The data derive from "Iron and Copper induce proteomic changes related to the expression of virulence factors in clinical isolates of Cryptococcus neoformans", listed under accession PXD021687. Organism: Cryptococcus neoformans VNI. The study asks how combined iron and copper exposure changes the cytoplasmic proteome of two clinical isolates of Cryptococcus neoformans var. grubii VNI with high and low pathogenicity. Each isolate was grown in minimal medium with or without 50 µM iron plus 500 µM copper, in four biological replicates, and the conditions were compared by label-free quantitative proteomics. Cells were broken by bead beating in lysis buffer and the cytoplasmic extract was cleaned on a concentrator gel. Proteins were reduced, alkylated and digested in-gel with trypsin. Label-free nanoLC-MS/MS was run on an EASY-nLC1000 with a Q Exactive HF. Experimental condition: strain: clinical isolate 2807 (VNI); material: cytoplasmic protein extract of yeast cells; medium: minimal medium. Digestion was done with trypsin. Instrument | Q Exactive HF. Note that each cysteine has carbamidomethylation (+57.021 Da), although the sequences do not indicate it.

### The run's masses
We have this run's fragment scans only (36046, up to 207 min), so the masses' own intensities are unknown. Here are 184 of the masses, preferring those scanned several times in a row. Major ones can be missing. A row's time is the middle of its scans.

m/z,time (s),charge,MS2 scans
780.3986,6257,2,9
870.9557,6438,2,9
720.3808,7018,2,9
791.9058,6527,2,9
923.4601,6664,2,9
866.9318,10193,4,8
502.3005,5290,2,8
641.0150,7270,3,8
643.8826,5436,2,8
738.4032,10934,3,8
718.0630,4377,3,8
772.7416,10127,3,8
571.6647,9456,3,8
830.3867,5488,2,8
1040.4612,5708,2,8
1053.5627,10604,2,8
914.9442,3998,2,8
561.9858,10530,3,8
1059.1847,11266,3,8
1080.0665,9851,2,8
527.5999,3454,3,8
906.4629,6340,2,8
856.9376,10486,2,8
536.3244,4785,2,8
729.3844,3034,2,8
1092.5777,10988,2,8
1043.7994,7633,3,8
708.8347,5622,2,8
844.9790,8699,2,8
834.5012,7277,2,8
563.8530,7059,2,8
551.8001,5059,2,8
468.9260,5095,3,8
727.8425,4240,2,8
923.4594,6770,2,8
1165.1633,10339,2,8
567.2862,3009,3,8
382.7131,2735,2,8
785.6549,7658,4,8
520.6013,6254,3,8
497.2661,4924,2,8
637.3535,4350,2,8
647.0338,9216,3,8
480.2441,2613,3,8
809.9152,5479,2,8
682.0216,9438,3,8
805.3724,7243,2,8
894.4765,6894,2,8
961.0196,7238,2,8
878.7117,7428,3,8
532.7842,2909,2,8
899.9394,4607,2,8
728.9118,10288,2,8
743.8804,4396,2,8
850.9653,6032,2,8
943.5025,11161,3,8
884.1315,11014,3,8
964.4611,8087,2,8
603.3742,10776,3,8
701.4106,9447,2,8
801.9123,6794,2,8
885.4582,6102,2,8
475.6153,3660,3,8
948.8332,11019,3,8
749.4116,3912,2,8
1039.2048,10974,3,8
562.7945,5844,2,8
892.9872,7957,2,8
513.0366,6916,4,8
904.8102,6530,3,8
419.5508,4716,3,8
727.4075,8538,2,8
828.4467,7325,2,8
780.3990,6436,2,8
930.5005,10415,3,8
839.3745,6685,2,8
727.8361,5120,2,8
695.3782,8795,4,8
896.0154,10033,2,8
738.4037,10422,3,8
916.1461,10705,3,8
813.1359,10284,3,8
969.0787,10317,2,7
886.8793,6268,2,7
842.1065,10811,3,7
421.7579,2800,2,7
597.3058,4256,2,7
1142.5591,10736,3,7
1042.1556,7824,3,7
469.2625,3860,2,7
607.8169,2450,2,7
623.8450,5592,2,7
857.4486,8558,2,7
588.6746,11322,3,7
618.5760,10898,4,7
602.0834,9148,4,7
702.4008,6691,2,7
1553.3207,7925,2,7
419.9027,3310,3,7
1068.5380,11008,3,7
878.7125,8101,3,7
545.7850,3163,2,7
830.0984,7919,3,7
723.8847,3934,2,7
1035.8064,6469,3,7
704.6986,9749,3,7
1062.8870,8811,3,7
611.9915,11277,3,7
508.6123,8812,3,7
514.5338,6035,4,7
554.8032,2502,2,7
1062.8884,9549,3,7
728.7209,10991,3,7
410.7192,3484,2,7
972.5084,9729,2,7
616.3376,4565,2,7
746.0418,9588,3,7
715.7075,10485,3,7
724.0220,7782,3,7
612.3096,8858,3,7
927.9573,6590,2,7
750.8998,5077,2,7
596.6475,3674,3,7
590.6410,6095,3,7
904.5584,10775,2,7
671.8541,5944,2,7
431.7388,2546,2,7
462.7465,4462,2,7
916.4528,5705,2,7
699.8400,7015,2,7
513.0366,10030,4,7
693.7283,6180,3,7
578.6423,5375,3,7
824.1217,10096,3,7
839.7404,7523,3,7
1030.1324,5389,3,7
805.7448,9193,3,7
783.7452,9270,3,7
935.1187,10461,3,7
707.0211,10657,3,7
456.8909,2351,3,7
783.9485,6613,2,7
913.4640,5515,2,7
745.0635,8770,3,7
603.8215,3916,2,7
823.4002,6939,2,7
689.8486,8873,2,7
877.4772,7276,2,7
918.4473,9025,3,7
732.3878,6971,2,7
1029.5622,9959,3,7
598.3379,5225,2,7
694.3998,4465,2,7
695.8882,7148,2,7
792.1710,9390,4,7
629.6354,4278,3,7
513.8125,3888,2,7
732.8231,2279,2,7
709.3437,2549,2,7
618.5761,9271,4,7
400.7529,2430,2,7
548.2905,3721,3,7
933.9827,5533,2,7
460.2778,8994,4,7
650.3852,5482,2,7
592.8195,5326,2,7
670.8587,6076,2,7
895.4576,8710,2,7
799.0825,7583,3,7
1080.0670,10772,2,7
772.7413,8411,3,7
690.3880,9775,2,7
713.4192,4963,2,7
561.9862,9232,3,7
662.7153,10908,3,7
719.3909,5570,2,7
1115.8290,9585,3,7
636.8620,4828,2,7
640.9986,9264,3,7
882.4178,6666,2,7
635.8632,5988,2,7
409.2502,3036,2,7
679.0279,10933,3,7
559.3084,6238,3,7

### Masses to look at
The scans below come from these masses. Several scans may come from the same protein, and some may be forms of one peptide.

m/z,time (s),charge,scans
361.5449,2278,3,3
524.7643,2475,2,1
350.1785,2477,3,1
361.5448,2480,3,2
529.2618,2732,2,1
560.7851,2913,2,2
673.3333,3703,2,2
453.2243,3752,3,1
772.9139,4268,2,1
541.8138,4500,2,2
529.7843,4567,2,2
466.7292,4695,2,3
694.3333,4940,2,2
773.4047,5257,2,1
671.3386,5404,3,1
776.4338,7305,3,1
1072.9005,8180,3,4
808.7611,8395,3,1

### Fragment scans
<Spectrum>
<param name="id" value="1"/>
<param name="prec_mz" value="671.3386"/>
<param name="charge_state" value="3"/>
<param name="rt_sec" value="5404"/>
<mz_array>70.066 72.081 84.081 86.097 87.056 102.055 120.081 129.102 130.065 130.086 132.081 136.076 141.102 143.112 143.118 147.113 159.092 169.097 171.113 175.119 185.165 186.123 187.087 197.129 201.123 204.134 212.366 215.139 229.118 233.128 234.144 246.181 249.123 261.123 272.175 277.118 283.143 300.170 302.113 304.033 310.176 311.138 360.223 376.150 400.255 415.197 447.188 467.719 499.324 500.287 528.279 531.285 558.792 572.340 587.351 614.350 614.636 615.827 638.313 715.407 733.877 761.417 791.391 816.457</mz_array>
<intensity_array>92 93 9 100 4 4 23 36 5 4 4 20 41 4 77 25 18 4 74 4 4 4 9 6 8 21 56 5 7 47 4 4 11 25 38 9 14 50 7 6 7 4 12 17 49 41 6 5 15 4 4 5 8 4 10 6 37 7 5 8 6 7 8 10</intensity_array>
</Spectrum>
Fragment ions: 70.066: Imm-P; 72.081: Imm-V; 84.081: Imm-K-17; 102.055: Imm-E; 120.081: Imm-F; 129.102: y(1)-18; 130.086: y(1)-17; 136.076: Imm-Y; 141.102: int AP-28; 143.118: a(2); 147.113: y(1); 169.097: int AP; 171.113: b(2); 186.123: y(2)-18; 197.129: int VP; 201.123: int VE-28; 204.134: y(2); 229.118: int VE; 233.128: int PY-28; 249.123: int EF-28; 261.123: int PY; 277.118: int EF; 376.150: int PYD; 400.255: y(4); 447.188: int APYD; 499.324: y(5); 614.350: y(6); 614.636: y(16)^3+; 638.313: y(17)^3+; 733.877: y(13)^2+; 761.417: y(7); 791.391: y(14)^2+
Top candidate: VAPYDAYDKVEFDVPVGK (99%)
Source protein: NADH-ubiquinone oxidoreductase 49 kDa subunit, mitochondrial (CNAG_05631, J9VX77)

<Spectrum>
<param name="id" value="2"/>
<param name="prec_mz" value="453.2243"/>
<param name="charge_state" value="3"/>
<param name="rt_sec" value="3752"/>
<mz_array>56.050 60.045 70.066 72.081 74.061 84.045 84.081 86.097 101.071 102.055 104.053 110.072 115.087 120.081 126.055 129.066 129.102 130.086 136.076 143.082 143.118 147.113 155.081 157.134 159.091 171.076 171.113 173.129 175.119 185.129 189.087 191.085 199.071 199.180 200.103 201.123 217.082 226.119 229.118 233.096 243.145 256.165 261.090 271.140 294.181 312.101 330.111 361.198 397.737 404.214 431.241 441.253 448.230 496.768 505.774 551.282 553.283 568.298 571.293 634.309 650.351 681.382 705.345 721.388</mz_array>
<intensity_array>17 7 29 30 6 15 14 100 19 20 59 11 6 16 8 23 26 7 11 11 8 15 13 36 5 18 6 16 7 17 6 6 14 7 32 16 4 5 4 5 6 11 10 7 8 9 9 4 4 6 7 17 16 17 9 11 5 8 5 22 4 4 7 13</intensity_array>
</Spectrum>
Fragment ions: 60.045: Imm-S; 74.061: y(1)^2+; 84.045: Imm-E-18; 84.081: Imm-K-17; 86.097: Imm-L/I; 102.055: a(1); 104.053: Imm-M; 110.072: Imm-H; 120.081: Imm-F; 129.102: y(1)-18; 130.086: y(1)-17; 147.113: y(1); 189.087: a(2); 199.071: b(2)-18; 217.082: b(2); 294.181: y(2); 330.111: b(3)-18; 397.737: y(6)^2+; 431.241: y(3); 441.253: y(7)^2+; 496.768: y(8)-18^2+; 505.774: y(8)^2+; 568.298: y(4); 571.293: y(9)^2+; 681.382: y(5)
Top candidate: ESMESLIHHFK (99%)
Source protein: NADH-ubiquinone oxidoreductase 49 kDa subunit, mitochondrial (CNAG_05631, J9VX77)

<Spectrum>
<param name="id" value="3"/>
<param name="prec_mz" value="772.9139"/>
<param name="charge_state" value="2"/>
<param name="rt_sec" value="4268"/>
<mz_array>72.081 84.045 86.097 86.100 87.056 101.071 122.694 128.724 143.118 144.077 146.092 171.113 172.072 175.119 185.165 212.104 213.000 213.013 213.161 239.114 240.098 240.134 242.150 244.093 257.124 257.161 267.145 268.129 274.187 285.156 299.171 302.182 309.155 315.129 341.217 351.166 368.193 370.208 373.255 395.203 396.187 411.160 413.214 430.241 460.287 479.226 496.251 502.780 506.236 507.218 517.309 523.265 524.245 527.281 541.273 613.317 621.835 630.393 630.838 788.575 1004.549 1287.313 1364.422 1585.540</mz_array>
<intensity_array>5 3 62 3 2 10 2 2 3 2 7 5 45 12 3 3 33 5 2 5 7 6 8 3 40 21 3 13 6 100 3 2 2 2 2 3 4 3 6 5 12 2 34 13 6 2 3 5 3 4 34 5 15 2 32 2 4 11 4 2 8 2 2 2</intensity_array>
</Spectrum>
Fragment ions: 72.081: Imm-V; 84.045: Imm-Q-17; 86.097: Imm-L/I; 87.056: a(1); 101.071: Imm-Q; 143.118: int GI-28; 144.077: a(2); 171.113: int GI; 172.072: b(2); 175.119: y(1); 212.104: int PN; 242.150: int IQ; 257.124: int QQ; 257.161: a(3); 267.145: b(3)-18; 268.129: b(3)-17; 274.187: y(2); 285.156: b(3); 299.171: int GIQ; 370.208: int IQQ; 373.255: y(3); 395.203: b(4)-18; 396.187: b(4)-17; 413.214: b(4); 460.287: y(4); 502.780: y(9)^2+; 517.309: y(5); 523.265: b(5)-18; 524.245: b(5)-17; 541.273: b(5); 621.835: y(11)-18^2+; 630.393: y(6); 630.838: y(11)^2+; 1004.549: y(9)
Top candidate: NGIQQPNYIGSVVR (99%)
Source protein: Inositol-3-phosphate synthase (INO1, J9VYL3)

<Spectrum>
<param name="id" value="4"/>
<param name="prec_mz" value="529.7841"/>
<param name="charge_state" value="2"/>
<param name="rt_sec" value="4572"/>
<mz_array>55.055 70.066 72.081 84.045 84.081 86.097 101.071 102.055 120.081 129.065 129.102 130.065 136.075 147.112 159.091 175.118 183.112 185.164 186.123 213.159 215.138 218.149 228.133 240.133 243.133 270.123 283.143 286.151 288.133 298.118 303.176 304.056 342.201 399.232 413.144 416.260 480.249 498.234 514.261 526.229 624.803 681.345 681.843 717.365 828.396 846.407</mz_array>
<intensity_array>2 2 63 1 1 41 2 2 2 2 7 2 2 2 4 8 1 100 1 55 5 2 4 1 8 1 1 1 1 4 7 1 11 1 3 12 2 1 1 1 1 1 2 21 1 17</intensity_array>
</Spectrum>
Fragment ions: 72.081: Imm-V; 84.045: Imm-E-18; 86.097: Imm-L/I; 101.071: Imm-Q; 102.055: Imm-E; 159.091: Imm-W; 175.118: y(1); 185.164: a(2); 213.159: b(2); 215.138: int LE-28; 243.133: int LE; 286.151: y(2)-17; 303.176: y(2); 342.201: b(3); 399.232: y(3)-17; 416.260: y(3); 480.249: y(7)^2+; 514.261: y(4)-17; 717.365: y(5); 828.396: y(6)-18; 846.407: y(6)
Top candidate: VLEWDLQR (99%)
Source protein: Inositol-3-phosphate synthase (INO1, J9VYL3)

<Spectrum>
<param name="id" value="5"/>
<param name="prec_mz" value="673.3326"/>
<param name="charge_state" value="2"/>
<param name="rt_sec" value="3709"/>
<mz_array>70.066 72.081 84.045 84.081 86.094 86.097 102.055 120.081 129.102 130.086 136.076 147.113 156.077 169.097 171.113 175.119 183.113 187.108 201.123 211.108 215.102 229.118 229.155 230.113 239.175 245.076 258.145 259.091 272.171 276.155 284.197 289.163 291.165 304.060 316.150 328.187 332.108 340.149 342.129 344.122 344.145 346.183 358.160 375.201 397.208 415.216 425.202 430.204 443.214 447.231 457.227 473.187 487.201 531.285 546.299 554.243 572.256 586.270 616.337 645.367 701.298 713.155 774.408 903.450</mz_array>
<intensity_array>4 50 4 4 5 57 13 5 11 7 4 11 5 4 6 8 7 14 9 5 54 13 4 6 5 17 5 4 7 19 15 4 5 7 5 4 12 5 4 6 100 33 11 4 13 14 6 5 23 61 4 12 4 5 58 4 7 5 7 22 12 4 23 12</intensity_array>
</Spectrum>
Fragment ions: 72.081: Imm-V; 84.045: Imm-E-18; 102.055: Imm-E; 175.119: y(1); 183.113: int VT-18; 187.108: a(2); 201.123: int VT; 211.108: int EV-18; 215.102: b(2); 229.118: int EV; 245.076: int DE; 258.145: int VTG; 259.091: int EE; 289.163: y(2); 316.150: a(3); 328.187: int EVV; 340.149: int EVE-18; 344.145: b(3); 346.183: y(3); 358.160: int EVE; 415.216: a(4); 425.202: b(4)-18; 430.204: y(4)-17; 443.214: b(4); 447.231: y(4); 457.227: int VEEV; 473.187: int DEVE; 487.201: int EVEE; 546.299: y(5); 554.243: b(5)-18; 572.256: b(5); 645.367: y(6); 701.298: b(6); 774.408: y(7); 903.450: y(8)
Top candidate: VDEVEEVVTGNR (99%)
Source protein: NADH-ubiquinone oxidoreductase 49 kDa subunit, mitochondrial (CNAG_05631, J9VX77)

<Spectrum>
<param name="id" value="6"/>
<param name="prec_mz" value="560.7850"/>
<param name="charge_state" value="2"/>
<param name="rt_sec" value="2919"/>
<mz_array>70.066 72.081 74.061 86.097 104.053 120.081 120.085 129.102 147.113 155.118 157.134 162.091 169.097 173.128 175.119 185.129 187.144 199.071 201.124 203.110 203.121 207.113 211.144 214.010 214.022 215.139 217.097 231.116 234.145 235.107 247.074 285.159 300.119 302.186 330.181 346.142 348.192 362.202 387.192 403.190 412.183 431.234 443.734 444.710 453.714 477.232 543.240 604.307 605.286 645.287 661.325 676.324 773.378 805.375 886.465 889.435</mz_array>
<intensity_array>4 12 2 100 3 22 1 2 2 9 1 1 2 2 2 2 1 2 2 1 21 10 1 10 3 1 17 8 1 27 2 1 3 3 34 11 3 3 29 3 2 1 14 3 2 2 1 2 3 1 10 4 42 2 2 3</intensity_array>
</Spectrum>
Fragment ions: 70.066: Imm-P; 86.097: Imm-L/I; 120.081: Imm-F; 129.102: y(1)-18; 147.113: y(1); 169.097: int PA; 173.128: int SL-28; 201.124: int SL; 207.113: a(2); 211.144: int LP; 217.097: b(2)-18; 234.145: y(2); 235.107: b(2); 330.181: b(3)-18; 348.192: b(3); 362.202: y(3); 387.192: y(7)^2+; 412.183: int PAQD; 443.734: y(8)^2+; 477.232: y(4); 605.286: y(5); 676.324: y(6); 773.378: y(7); 886.465: y(8)
Top candidate: FSLPAQDQSK (99%)
Source protein: Inositol-3-phosphate synthase (INO1, J9VYL3)

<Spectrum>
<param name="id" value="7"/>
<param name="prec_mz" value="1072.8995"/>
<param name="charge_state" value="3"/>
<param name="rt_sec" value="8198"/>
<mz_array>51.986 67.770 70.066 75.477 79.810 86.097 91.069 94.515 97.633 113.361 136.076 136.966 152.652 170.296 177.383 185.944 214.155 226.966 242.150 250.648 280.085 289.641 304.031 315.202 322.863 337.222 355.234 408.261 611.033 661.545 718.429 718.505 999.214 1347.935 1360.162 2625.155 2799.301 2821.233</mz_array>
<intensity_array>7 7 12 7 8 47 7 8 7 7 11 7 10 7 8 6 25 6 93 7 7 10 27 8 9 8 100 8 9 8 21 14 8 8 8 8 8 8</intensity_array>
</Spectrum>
Fragment ions: 70.066: Imm-P; 86.097: Imm-L/I; 136.076: Imm-Y; 214.155: a(2); 242.150: b(2); 337.222: b(3)-18; 355.234: b(3)
Top candidate: QLIPLMENVKPLPSIYYPDFIAANQADR (60%)
Source protein: Inositol-3-phosphate synthase (INO1, J9VYL3), if the peptide is right

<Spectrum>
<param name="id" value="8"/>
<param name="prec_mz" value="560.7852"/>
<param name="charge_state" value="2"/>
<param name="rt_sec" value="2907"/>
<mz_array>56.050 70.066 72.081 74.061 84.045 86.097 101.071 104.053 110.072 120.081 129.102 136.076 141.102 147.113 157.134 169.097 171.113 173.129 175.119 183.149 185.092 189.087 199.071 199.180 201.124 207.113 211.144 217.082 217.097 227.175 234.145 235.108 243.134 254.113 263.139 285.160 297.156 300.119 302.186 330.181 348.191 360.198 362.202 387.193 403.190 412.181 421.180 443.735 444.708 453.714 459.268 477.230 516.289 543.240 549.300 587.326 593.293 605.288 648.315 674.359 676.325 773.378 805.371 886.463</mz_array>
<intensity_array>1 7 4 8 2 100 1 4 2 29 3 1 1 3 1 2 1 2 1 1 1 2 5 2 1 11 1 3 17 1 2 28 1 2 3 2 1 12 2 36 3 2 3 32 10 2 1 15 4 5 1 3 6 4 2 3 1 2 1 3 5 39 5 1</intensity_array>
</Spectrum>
Same precursor as scan 6 and at about the same time. The peaks in common include scan 6's y(3), y(4), y(5), y(6), y(7), y(7)^2+, y(8) and y(8)^2+.
Fragment ions: 70.066: Imm-P; 84.045: Imm-Q-17; 86.097: Imm-L/I; 101.071: Imm-Q; 120.081: Imm-F; 129.102: y(1)-18; 141.102: int PA-28; 147.113: y(1); 169.097: int PA; 173.129: int SL-28; 183.149: int LP-28; 201.124: int SL; 207.113: a(2); 211.144: int LP; 217.097: b(2)-18; 234.145: y(2); 235.108: b(2); 297.156: int PAQ; 330.181: b(3)-18; 348.191: b(3); 362.202: y(3); 387.193: y(7)^2+; 412.181: int PAQD; 443.735: y(8)^2+; 477.230: y(4); 605.288: y(5); 676.325: y(6); 773.378: y(7); 886.463: y(8)
Top candidate: FSLPAQDQSK (99%)
Source protein: Inositol-3-phosphate synthase (INO1, J9VYL3)

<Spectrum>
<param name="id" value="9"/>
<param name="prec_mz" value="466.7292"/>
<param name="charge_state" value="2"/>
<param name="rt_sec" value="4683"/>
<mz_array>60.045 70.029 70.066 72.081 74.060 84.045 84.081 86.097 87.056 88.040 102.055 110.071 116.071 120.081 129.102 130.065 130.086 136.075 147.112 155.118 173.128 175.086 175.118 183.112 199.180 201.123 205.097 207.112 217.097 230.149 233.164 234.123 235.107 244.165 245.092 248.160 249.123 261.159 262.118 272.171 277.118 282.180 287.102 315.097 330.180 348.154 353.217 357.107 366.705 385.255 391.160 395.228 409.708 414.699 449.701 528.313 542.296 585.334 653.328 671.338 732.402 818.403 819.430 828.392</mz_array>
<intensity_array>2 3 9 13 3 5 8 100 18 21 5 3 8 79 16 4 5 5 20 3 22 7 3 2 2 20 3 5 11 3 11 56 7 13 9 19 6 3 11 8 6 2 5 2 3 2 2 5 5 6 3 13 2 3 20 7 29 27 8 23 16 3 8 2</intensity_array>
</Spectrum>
Fragment ions: 74.060: Imm-T; 84.045: Imm-E-18; 84.081: Imm-K-17; 87.056: a(1); 102.055: Imm-E; 120.081: Imm-F; 129.102: y(1)-18; 130.086: y(1)-17; 147.112: y(1); 230.149: y(2)-18; 234.123: a(2); 245.092: b(2)-17; 248.160: y(2); 262.118: b(2); 391.160: b(3); 395.228: y(3); 409.708: y(6)^2+; 542.296: y(4); 653.328: y(5)-18; 671.338: y(5); 818.403: y(6)
Top candidate: NFEFFTK (99%)
Source protein: Inositol-3-phosphate synthase (INO1, J9VYL3)

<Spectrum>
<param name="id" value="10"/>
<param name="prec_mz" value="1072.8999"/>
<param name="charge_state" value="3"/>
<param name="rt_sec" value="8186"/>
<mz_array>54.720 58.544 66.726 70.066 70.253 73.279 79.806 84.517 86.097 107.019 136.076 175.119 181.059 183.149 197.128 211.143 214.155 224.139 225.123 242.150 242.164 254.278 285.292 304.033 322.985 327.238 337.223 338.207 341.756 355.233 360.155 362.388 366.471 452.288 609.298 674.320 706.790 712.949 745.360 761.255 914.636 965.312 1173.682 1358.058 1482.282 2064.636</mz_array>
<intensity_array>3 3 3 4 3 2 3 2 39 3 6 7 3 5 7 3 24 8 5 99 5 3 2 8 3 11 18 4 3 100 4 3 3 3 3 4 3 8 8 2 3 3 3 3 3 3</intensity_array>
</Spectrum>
Fragment ions: 70.066: Imm-P; 86.097: Imm-L/I; 136.076: Imm-Y; 175.119: y(1); 183.149: int IP-28; 211.143: int IP; 214.155: a(2); 224.139: b(2)-18; 225.123: b(2)-17; 242.150: b(2); 327.238: a(3); 337.223: b(3)-18; 338.207: b(3)-17; 355.233: b(3); 360.155: int PDF; 452.288: b(4); 609.298: y(11)^2+; 674.320: y(6); 745.360: y(7)
Top candidate: QLIPLMENVKPLPSIYYPDFIAANQADR (90%)
Source protein: Inositol-3-phosphate synthase (INO1, J9VYL3)

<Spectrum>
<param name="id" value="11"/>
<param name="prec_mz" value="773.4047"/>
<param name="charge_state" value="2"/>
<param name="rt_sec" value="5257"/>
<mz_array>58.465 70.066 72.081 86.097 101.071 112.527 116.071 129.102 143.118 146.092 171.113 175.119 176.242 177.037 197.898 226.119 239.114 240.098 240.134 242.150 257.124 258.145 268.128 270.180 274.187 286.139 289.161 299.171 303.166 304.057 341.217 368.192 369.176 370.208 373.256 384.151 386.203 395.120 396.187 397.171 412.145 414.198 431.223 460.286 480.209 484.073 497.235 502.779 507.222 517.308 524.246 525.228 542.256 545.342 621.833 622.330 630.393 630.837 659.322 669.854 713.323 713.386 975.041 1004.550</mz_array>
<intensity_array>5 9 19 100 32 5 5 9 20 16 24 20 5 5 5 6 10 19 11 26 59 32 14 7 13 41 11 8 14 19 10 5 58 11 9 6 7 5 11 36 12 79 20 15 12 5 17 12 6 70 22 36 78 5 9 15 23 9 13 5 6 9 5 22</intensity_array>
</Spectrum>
Relative to scan 3, the neutral mass is about 0.98 Da heavier. The peaks in common include scan 3's y(2), y(3), y(4), y(5), y(6), y(9), y(9)^2+ and y(11)^2+. Shifted by that mass: scan 3's b(3) to 286.139, b(4) to 414.198, b(5) to 542.256.
Fragment ions: 70.066: Imm-P; 72.081: Imm-V; 86.097: Imm-L/I; 101.071: Imm-Q; 143.118: int GI-28; 171.113: int GI; 175.119: y(1); 226.119: int QP; 242.150: int IQ; 257.124: int QQ; 258.145: a(3); 268.128: b(3)-18; 274.187: y(2); 286.139: b(3); 299.171: int GIQ; 370.208: int IQQ; 373.256: y(3); 386.203: a(4); 396.187: b(4)-18; 397.171: b(4)-17; 414.198: b(4); 460.286: y(4); 502.779: y(9)^2+; 517.308: y(5); 524.246: b(5)-18; 525.228: b(5)-17; 542.256: b(5); 621.833: y(11)-18^2+; 622.330: y(11)-17^2+; 630.393: y(6); 630.837: y(11)^2+; 1004.550: y(9)
Top candidate: N[+0.9840]GIQQPNYIGSVVR (98%)
Source protein: Inositol-3-phosphate synthase (INO1, J9VYL3)

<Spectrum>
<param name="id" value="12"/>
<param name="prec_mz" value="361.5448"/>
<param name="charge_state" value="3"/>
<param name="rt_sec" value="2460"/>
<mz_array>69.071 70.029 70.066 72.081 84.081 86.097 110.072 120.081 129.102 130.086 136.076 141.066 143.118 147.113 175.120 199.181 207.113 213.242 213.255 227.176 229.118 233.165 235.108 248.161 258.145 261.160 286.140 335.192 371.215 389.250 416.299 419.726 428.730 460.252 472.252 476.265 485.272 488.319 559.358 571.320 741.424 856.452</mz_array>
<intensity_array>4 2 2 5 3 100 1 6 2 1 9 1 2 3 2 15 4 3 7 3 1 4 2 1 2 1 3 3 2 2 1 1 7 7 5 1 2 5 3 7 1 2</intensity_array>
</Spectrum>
Fragment ions: 70.066: Imm-P; 72.081: Imm-V; 86.097: Imm-L/I; 175.120: y(1); 199.181: a(2); 227.176: b(2); 229.118: int EV; 419.726: y(7)-18^2+; 428.730: y(7)^2+; 476.265: y(8)-18^2+; 485.272: y(8)^2+; 856.452: y(7)
Top candidate: LLNIEVPER (65%)
Source protein: NADH-ubiquinone oxidoreductase 49 kDa subunit, mitochondrial (CNAG_05631, J9VX77), if the peptide is right

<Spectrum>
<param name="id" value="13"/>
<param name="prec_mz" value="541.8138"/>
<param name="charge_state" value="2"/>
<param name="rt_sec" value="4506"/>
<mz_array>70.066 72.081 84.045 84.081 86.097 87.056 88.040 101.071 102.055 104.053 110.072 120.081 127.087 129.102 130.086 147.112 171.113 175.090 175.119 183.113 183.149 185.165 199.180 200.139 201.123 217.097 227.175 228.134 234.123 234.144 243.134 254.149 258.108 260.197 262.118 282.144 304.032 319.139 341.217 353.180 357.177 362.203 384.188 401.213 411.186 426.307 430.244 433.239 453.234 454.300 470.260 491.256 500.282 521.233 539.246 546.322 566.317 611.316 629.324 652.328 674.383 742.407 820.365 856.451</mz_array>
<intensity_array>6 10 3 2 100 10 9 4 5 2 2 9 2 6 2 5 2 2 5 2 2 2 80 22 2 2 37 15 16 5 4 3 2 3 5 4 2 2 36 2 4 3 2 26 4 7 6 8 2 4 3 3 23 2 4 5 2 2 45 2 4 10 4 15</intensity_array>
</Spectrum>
Fragment ions: 70.066: Imm-P; 72.081: Imm-V; 84.045: Imm-E-18; 86.097: Imm-L/I; 87.056: Imm-N; 102.055: Imm-E; 175.119: y(1); 199.180: a(2); 200.139: int LN-28; 227.175: b(2); 228.134: int LN; 243.134: int IE; 341.217: b(3); 357.177: int NIE; 384.188: y(3)-17; 401.213: y(3); 426.307: a(4); 454.300: b(4); 470.260: int LNIE; 500.282: y(4); 566.317: b(5)-17; 611.316: y(5)-18; 629.324: y(5); 742.407: y(6); 856.451: y(7)
Top candidate: LLNIEVPER (99%)
Source protein: NADH-ubiquinone oxidoreductase 49 kDa subunit, mitochondrial (CNAG_05631, J9VX77)

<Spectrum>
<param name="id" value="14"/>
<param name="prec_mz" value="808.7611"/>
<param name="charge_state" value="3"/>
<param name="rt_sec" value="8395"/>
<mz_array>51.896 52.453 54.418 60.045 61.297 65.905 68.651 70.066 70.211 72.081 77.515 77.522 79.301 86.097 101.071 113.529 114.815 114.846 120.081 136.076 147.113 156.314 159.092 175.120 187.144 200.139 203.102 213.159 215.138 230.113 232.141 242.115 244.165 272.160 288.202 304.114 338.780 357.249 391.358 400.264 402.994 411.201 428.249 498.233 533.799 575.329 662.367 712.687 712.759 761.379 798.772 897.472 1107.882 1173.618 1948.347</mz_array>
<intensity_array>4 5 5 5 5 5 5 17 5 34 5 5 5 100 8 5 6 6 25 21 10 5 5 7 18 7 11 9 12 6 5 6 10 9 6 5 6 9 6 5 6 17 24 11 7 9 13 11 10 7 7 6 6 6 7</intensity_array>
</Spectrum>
Fragment ions: 60.045: Imm-S; 70.066: Imm-P; 72.081: Imm-V; 86.097: Imm-L/I; 101.071: Imm-Q; 120.081: Imm-F; 136.076: Imm-Y; 175.120: y(1); 187.144: a(2); 215.138: b(2); 244.165: a(3); 272.160: b(3); 288.202: y(2); 575.329: y(5); 662.367: y(6)
Top candidate: TIGIGPVTAQQALDYSFSGVMLR (90%)
Source protein: NADH-ubiquinone oxidoreductase 49 kDa subunit, mitochondrial (CNAG_05631, J9VX77)

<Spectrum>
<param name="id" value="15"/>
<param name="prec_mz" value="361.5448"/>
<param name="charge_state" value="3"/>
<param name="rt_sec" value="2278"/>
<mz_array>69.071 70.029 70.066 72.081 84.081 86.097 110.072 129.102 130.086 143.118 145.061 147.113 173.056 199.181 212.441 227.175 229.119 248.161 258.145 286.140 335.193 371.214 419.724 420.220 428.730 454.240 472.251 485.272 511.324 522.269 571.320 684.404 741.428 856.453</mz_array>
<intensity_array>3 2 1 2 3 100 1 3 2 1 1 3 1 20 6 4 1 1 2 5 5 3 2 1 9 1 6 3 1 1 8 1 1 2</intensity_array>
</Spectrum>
Fragment ions: 70.066: Imm-P; 72.081: Imm-V; 86.097: Imm-L/I; 199.181: a(2); 227.175: b(2); 229.119: int EV; 419.724: y(7)-18^2+; 420.220: y(7)-17^2+; 428.730: y(7)^2+; 485.272: y(8)^2+; 856.453: y(7)
Top candidate: LLNIEVPER (50%)
Source protein: NADH-ubiquinone oxidoreductase 49 kDa subunit, mitochondrial (CNAG_05631, J9VX77), if the peptide is right

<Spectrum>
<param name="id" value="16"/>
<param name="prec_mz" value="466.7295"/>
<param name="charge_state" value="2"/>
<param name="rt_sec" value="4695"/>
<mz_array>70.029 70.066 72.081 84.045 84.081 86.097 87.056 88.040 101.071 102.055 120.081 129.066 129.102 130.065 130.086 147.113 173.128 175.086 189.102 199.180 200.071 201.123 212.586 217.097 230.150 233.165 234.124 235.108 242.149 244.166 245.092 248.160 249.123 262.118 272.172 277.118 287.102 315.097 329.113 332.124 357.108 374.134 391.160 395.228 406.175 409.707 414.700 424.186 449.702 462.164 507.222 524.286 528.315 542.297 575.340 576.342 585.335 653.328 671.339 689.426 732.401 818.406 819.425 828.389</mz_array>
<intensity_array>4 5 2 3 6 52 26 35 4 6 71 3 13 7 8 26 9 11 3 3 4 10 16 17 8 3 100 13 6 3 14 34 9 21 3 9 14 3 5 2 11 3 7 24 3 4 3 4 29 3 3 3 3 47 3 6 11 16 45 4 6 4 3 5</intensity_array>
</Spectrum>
The same precursor as scan 9 and at about the same time. Shared peaks include that scan's b(3), y(1), y(2), y(3), y(4), y(5), y(6) and y(6)^2+.
Fragment ions: 84.045: Imm-E-18; 84.081: Imm-K-17; 87.056: a(1); 102.055: Imm-E; 120.081: Imm-F; 129.102: y(1)-18; 130.086: y(1)-17; 147.113: y(1); 230.150: y(2)-18; 234.124: a(2); 245.092: b(2)-17; 248.160: y(2); 249.123: int FT; 262.118: b(2); 277.118: int FE; 374.134: b(3)-17; 391.160: b(3); 395.228: y(3); 406.175: int FEF-18; 409.707: y(6)^2+; 424.186: int FEF; 524.286: y(4)-18; 542.297: y(4); 653.328: y(5)-18; 671.339: y(5); 818.406: y(6)
Top candidate: NFEFFTK (99%)
Source protein: Inositol-3-phosphate synthase (INO1, J9VYL3)

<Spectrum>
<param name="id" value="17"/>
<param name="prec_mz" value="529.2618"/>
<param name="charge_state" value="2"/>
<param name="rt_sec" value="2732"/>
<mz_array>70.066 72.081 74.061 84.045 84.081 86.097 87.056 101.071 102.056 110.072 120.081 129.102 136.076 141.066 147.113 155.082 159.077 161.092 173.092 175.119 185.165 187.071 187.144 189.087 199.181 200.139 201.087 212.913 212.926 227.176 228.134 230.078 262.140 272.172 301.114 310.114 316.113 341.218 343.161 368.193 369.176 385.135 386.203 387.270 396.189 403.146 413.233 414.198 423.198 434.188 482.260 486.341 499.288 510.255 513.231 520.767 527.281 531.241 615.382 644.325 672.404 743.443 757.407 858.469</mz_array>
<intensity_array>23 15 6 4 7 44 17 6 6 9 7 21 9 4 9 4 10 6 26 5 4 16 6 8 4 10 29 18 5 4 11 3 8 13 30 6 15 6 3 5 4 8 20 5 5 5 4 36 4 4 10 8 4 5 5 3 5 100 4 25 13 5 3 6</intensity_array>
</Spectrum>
Fragment ions: 70.066: Imm-P; 84.081: Imm-K-17; 86.097: Imm-L/I; 87.056: Imm-N; 129.102: y(1)-18; 147.113: y(1); 155.082: int PG; 159.077: a(2); 187.071: b(2); 199.181: int LI-28; 200.139: int NL-28; 227.176: int LI; 228.134: int NL; 230.078: int DN; 262.140: y(2); 301.114: b(3); 341.218: int NLI; 343.161: int DNL; 385.135: int PGDD; 386.203: a(4); 396.189: b(4)-18; 414.198: b(4); 434.188: y(4); 499.288: a(5); 510.255: b(5)-17; 513.231: y(5)-18; 527.281: b(5); 531.241: y(5); 644.325: y(6); 757.407: y(7)
Top candidate: ADNLIPGDDK (99%)
Source protein: Inositol-3-phosphate synthase (INO1, J9VYL3)

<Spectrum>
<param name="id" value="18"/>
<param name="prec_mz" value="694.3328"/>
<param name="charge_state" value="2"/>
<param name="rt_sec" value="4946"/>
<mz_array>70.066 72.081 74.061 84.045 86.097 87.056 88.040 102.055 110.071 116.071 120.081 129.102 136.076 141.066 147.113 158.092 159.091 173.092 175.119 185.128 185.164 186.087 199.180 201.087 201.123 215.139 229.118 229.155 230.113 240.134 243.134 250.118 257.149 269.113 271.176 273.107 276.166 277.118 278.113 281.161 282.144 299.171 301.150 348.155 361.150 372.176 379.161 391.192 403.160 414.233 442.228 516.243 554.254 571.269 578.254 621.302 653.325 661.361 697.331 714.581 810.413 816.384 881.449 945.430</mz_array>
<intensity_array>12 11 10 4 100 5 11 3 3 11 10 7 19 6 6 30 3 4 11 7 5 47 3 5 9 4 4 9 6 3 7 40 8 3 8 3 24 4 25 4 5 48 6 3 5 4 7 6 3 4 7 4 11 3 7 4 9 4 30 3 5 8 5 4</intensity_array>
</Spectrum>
Fragment ions: 70.066: Imm-P; 74.061: Imm-T; 84.045: Imm-Q-17; 86.097: Imm-L/I; 87.056: a(1); 88.040: Imm-D; 120.081: Imm-F; 136.076: Imm-Y; 158.092: y(1)-17; 175.119: y(1); 185.128: int AL; 230.113: int TQ; 250.118: a(2); 278.113: b(2); 301.150: int TQA; 361.150: b(3)-18; 379.161: b(3); 414.233: int TQAL; 578.254: b(5); 697.331: y(5); 810.413: y(6); 881.449: y(7)
Top candidate: NYTQALPYFDR (98%)
Source protein: NADH-ubiquinone oxidoreductase 49 kDa subunit, mitochondrial (CNAG_05631, J9VX77)

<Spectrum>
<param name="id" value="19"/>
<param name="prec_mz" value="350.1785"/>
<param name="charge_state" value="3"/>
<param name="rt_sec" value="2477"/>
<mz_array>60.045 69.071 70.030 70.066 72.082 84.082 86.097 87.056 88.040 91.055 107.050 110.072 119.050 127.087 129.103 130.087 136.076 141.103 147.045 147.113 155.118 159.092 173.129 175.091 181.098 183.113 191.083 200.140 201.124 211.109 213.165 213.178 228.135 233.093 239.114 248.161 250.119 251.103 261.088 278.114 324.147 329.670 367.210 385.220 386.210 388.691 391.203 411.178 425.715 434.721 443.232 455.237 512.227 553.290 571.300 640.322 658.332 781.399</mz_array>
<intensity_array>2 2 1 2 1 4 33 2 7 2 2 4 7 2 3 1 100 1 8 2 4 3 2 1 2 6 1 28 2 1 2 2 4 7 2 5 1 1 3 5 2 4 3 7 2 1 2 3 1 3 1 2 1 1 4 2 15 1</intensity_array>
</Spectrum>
Fragment ions: 60.045: Imm-S; 84.082: Imm-K-17; 86.097: Imm-L/I; 87.056: Imm-N; 110.072: Imm-H; 129.103: y(1)-18; 130.087: y(1)-17; 136.076: Imm-Y; 147.113: y(1); 159.092: Imm-W; 173.129: int IS-28; 183.113: int IS-18; 200.140: int NI-28; 201.124: int IS; 228.135: int NI; 239.114: int HT; 248.161: y(2); 250.119: a(2); 261.088: b(2)-17; 278.114: b(2); 324.147: int WH; 329.670: y(5)^2+; 367.210: y(3)-18; 385.220: y(3); 386.210: y(6)^2+; 411.178: int SWH; 434.721: y(7)-17^2+; 443.232: y(7)^2+; 512.227: int SWHT; 553.290: y(4)-18; 571.300: y(4); 640.322: y(5)-18; 658.332: y(5)
Top candidate: YNISWHTK (99%)
Source protein: Inositol-3-phosphate synthase (INO1, J9VYL3)

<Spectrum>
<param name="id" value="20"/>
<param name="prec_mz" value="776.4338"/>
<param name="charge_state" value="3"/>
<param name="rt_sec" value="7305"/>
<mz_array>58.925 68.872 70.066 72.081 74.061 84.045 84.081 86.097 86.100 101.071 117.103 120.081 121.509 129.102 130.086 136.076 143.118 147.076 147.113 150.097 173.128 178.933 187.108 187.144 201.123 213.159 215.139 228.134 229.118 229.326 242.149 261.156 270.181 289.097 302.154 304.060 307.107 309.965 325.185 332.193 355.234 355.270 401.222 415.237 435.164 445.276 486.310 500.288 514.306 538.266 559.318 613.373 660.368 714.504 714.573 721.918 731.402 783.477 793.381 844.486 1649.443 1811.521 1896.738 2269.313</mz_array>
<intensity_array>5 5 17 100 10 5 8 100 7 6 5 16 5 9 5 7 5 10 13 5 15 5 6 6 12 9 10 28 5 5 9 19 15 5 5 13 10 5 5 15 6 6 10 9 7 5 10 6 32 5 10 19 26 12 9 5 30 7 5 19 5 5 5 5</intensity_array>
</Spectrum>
Fragment ions: 72.081: Imm-V; 74.061: y(1)^2+; 84.081: Imm-K-17; 86.097: Imm-L/I; 129.102: a(2); 130.086: y(1)-17; 147.113: y(1); 173.128: int TV-28; 201.123: int TV; 213.159: int LV; 228.134: int NL; 261.156: y(2); 270.181: b(3); 302.154: int GLM; 332.193: y(3); 401.222: b(4); 415.237: int GLML; 445.276: y(4); 486.310: a(5); 514.306: b(5); 559.318: y(5); 613.373: b(6); 660.368: y(6); 731.402: y(7); 783.477: b(8); 844.486: y(8)
Top candidate: VGLMLVGLGGNNGTTVLATNLANK (99%)
Source protein: Inositol-3-phosphate synthase (INO1, J9VYL3)

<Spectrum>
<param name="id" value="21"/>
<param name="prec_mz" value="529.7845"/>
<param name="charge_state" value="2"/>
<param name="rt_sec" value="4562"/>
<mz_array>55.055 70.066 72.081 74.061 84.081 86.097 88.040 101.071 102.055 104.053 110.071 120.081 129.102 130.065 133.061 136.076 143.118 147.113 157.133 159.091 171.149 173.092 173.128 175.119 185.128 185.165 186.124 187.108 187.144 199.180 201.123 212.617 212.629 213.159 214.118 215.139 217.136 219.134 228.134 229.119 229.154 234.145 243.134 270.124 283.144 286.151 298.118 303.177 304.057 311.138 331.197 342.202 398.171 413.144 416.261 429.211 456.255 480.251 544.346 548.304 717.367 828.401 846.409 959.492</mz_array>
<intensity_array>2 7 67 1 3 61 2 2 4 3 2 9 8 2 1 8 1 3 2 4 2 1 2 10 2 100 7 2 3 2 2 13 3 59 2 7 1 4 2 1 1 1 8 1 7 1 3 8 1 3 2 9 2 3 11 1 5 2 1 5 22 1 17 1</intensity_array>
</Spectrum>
The same precursor as scan 4 and at about the same time. Recurring here: scan 4's b(2), b(3), y(1), y(2), y(3), y(5), y(6) and y(7)^2+.
Fragment ions: 72.081: Imm-V; 86.097: Imm-L/I; 88.040: Imm-D; 101.071: Imm-Q; 102.055: Imm-E; 159.091: Imm-W; 175.119: y(1); 185.165: a(2); 201.123: int DL-28; 213.159: b(2); 215.139: int LE-28; 229.119: int DL; 243.134: int LE; 286.151: y(2)-17; 303.177: y(2); 342.202: b(3); 416.261: y(3); 429.211: int LEW; 480.251: y(7)^2+; 717.367: y(5); 828.401: y(6)-18; 846.409: y(6); 959.492: y(7)
Top candidate: VLEWDLQR (99%)
Source protein: Inositol-3-phosphate synthase (INO1, J9VYL3)

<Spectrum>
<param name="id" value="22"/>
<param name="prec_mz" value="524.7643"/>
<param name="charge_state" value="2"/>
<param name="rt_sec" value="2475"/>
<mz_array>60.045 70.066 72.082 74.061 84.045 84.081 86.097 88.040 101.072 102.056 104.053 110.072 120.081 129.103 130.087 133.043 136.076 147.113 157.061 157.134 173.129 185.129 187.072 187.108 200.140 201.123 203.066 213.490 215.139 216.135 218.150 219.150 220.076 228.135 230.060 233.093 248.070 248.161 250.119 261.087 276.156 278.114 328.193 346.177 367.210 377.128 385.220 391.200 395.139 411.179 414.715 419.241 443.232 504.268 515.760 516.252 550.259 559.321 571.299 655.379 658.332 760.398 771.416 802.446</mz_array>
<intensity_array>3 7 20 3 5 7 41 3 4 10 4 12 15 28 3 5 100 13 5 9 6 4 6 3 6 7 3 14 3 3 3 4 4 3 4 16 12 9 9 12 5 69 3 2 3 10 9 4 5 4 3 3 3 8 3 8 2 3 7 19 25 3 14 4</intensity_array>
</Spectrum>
The same neutral mass as scan 19, at another charge and at about the same time. Shared peaks include that scan's b(2), y(1), y(2), y(3), y(4), y(5) and y(7)^2+.
Fragment ions: 60.045: Imm-S; 74.061: Imm-T; 84.081: Imm-K-17; 86.097: Imm-L/I; 110.072: Imm-H; 129.103: y(1)-18; 130.087: y(1)-17; 136.076: Imm-Y; 147.113: y(1); 173.129: int IS-28; 200.140: int NI-28; 201.123: int IS; 228.135: int NI; 248.161: y(2); 250.119: a(2); 261.087: b(2)-17; 278.114: b(2); 367.210: y(3)-18; 385.220: y(3); 391.200: b(3); 411.179: int SWH; 443.232: y(7)^2+; 515.760: p-18^2+; 516.252: p-17^2+; 571.299: y(4); 658.332: y(5); 771.416: y(6)
Top candidate: YNISWHTK (99%)
Source protein: Inositol-3-phosphate synthase (INO1, J9VYL3)

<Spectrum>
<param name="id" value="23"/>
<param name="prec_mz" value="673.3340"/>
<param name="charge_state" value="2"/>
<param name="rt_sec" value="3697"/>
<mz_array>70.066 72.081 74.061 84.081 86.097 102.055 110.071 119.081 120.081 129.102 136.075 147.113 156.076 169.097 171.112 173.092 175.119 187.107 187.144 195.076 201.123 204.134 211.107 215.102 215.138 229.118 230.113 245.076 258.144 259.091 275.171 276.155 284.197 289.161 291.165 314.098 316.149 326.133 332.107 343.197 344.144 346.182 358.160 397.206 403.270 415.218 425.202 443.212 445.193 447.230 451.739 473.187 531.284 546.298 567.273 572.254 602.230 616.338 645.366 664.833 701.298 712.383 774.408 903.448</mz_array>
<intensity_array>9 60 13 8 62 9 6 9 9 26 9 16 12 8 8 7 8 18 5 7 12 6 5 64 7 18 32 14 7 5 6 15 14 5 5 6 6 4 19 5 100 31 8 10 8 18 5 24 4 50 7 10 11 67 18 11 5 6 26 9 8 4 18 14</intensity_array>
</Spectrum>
Same precursor as scan 5 and at about the same time. The peaks in common include scan 5's y(1), y(2), y(3), y(4), y(5), y(6), y(7) and y(8).
Fragment ions: 72.081: Imm-V; 74.061: Imm-T; 102.055: Imm-E; 175.119: y(1); 187.107: a(2); 201.123: int VT; 211.107: int EV-18; 215.102: b(2); 229.118: int EV; 245.076: int DE; 258.144: int VTG; 259.091: int EE; 289.161: y(2); 316.149: a(3); 326.133: b(3)-18; 344.144: b(3); 346.182: y(3); 358.160: int EVE; 415.218: a(4); 425.202: b(4)-18; 443.212: b(4); 447.230: y(4); 473.187: int DEVE; 546.298: y(5); 572.254: b(5); 645.366: y(6); 701.298: b(6); 774.408: y(7); 903.448: y(8)
Top candidate: VDEVEEVVTGNR (99%)
Source protein: NADH-ubiquinone oxidoreductase 49 kDa subunit, mitochondrial (CNAG_05631, J9VX77)

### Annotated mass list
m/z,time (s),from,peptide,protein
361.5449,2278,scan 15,LLNIEVPER (uncertain),"NADH-ubiquinone oxidoreductase 49 kDa subunit, mitochondrial (J9VX77), if the peptide is right"
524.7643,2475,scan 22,YNISWHTK,INO1
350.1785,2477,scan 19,YNISWHTK,INO1
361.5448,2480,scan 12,LLNIEVPER (uncertain),"NADH-ubiquinone oxidoreductase 49 kDa subunit, mitochondrial (J9VX77), if the peptide is right"
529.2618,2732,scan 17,ADNLIPGDDK,INO1
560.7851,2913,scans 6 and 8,FSLPAQDQSK,INO1
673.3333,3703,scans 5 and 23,VDEVEEVVTGNR,"NADH-ubiquinone oxidoreductase 49 kDa subunit, mitochondrial (J9VX77)"
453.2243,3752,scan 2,ESMESLIHHFK,"NADH-ubiquinone oxidoreductase 49 kDa subunit, mitochondrial (J9VX77)"
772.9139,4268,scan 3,NGIQQPNYIGSVVR,INO1
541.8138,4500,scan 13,LLNIEVPER,"NADH-ubiquinone oxidoreductase 49 kDa subunit, mitochondrial (J9VX77)"
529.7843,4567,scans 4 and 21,VLEWDLQR,INO1
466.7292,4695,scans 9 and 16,NFEFFTK,INO1
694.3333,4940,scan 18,NYTQALPYFDR,"NADH-ubiquinone oxidoreductase 49 kDa subunit, mitochondrial (J9VX77)"
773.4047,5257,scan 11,N[+0.9840]GIQQPNYIGSVVR,INO1
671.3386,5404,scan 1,VAPYDAYDKVEFDVPVGK,"NADH-ubiquinone oxidoreductase 49 kDa subunit, mitochondrial (J9VX77)"
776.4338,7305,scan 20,VGLMLVGLGGNNGTTVLATNLANK,INO1
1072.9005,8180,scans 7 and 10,QLIPLMENVKPLPSIYYPDFIAANQADR,INO1
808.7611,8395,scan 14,TIGIGPVTAQQALDYSFSGVMLR,"NADH-ubiquinone oxidoreductase 49 kDa subunit, mitochondrial (J9VX77)"

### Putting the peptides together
- Scans 1, 2, 5, 13, 14, 18 and 23: 6 peptides of NADH-ubiquinone oxidoreductase 49 kDa subunit, mitochondrial (CNAG_05631, J9VX77). These scans cover residues 117-127, 147-155, 244-255, 261-283, 294-311 and 362-372 of its 452 residues. Scans 12 and 15 may belong here too.
- Scans 3, 4, 6, 8, 9, 10, 11, 16, 17, 19, 20, 21 and 22: 8 peptides of Inositol-3-phosphate synthase (INO1, J9VYL3). These scans cover residues 15-24, 79-85, 91-136 and 189-234 of its 558 residues. Scan 7 may belong here too.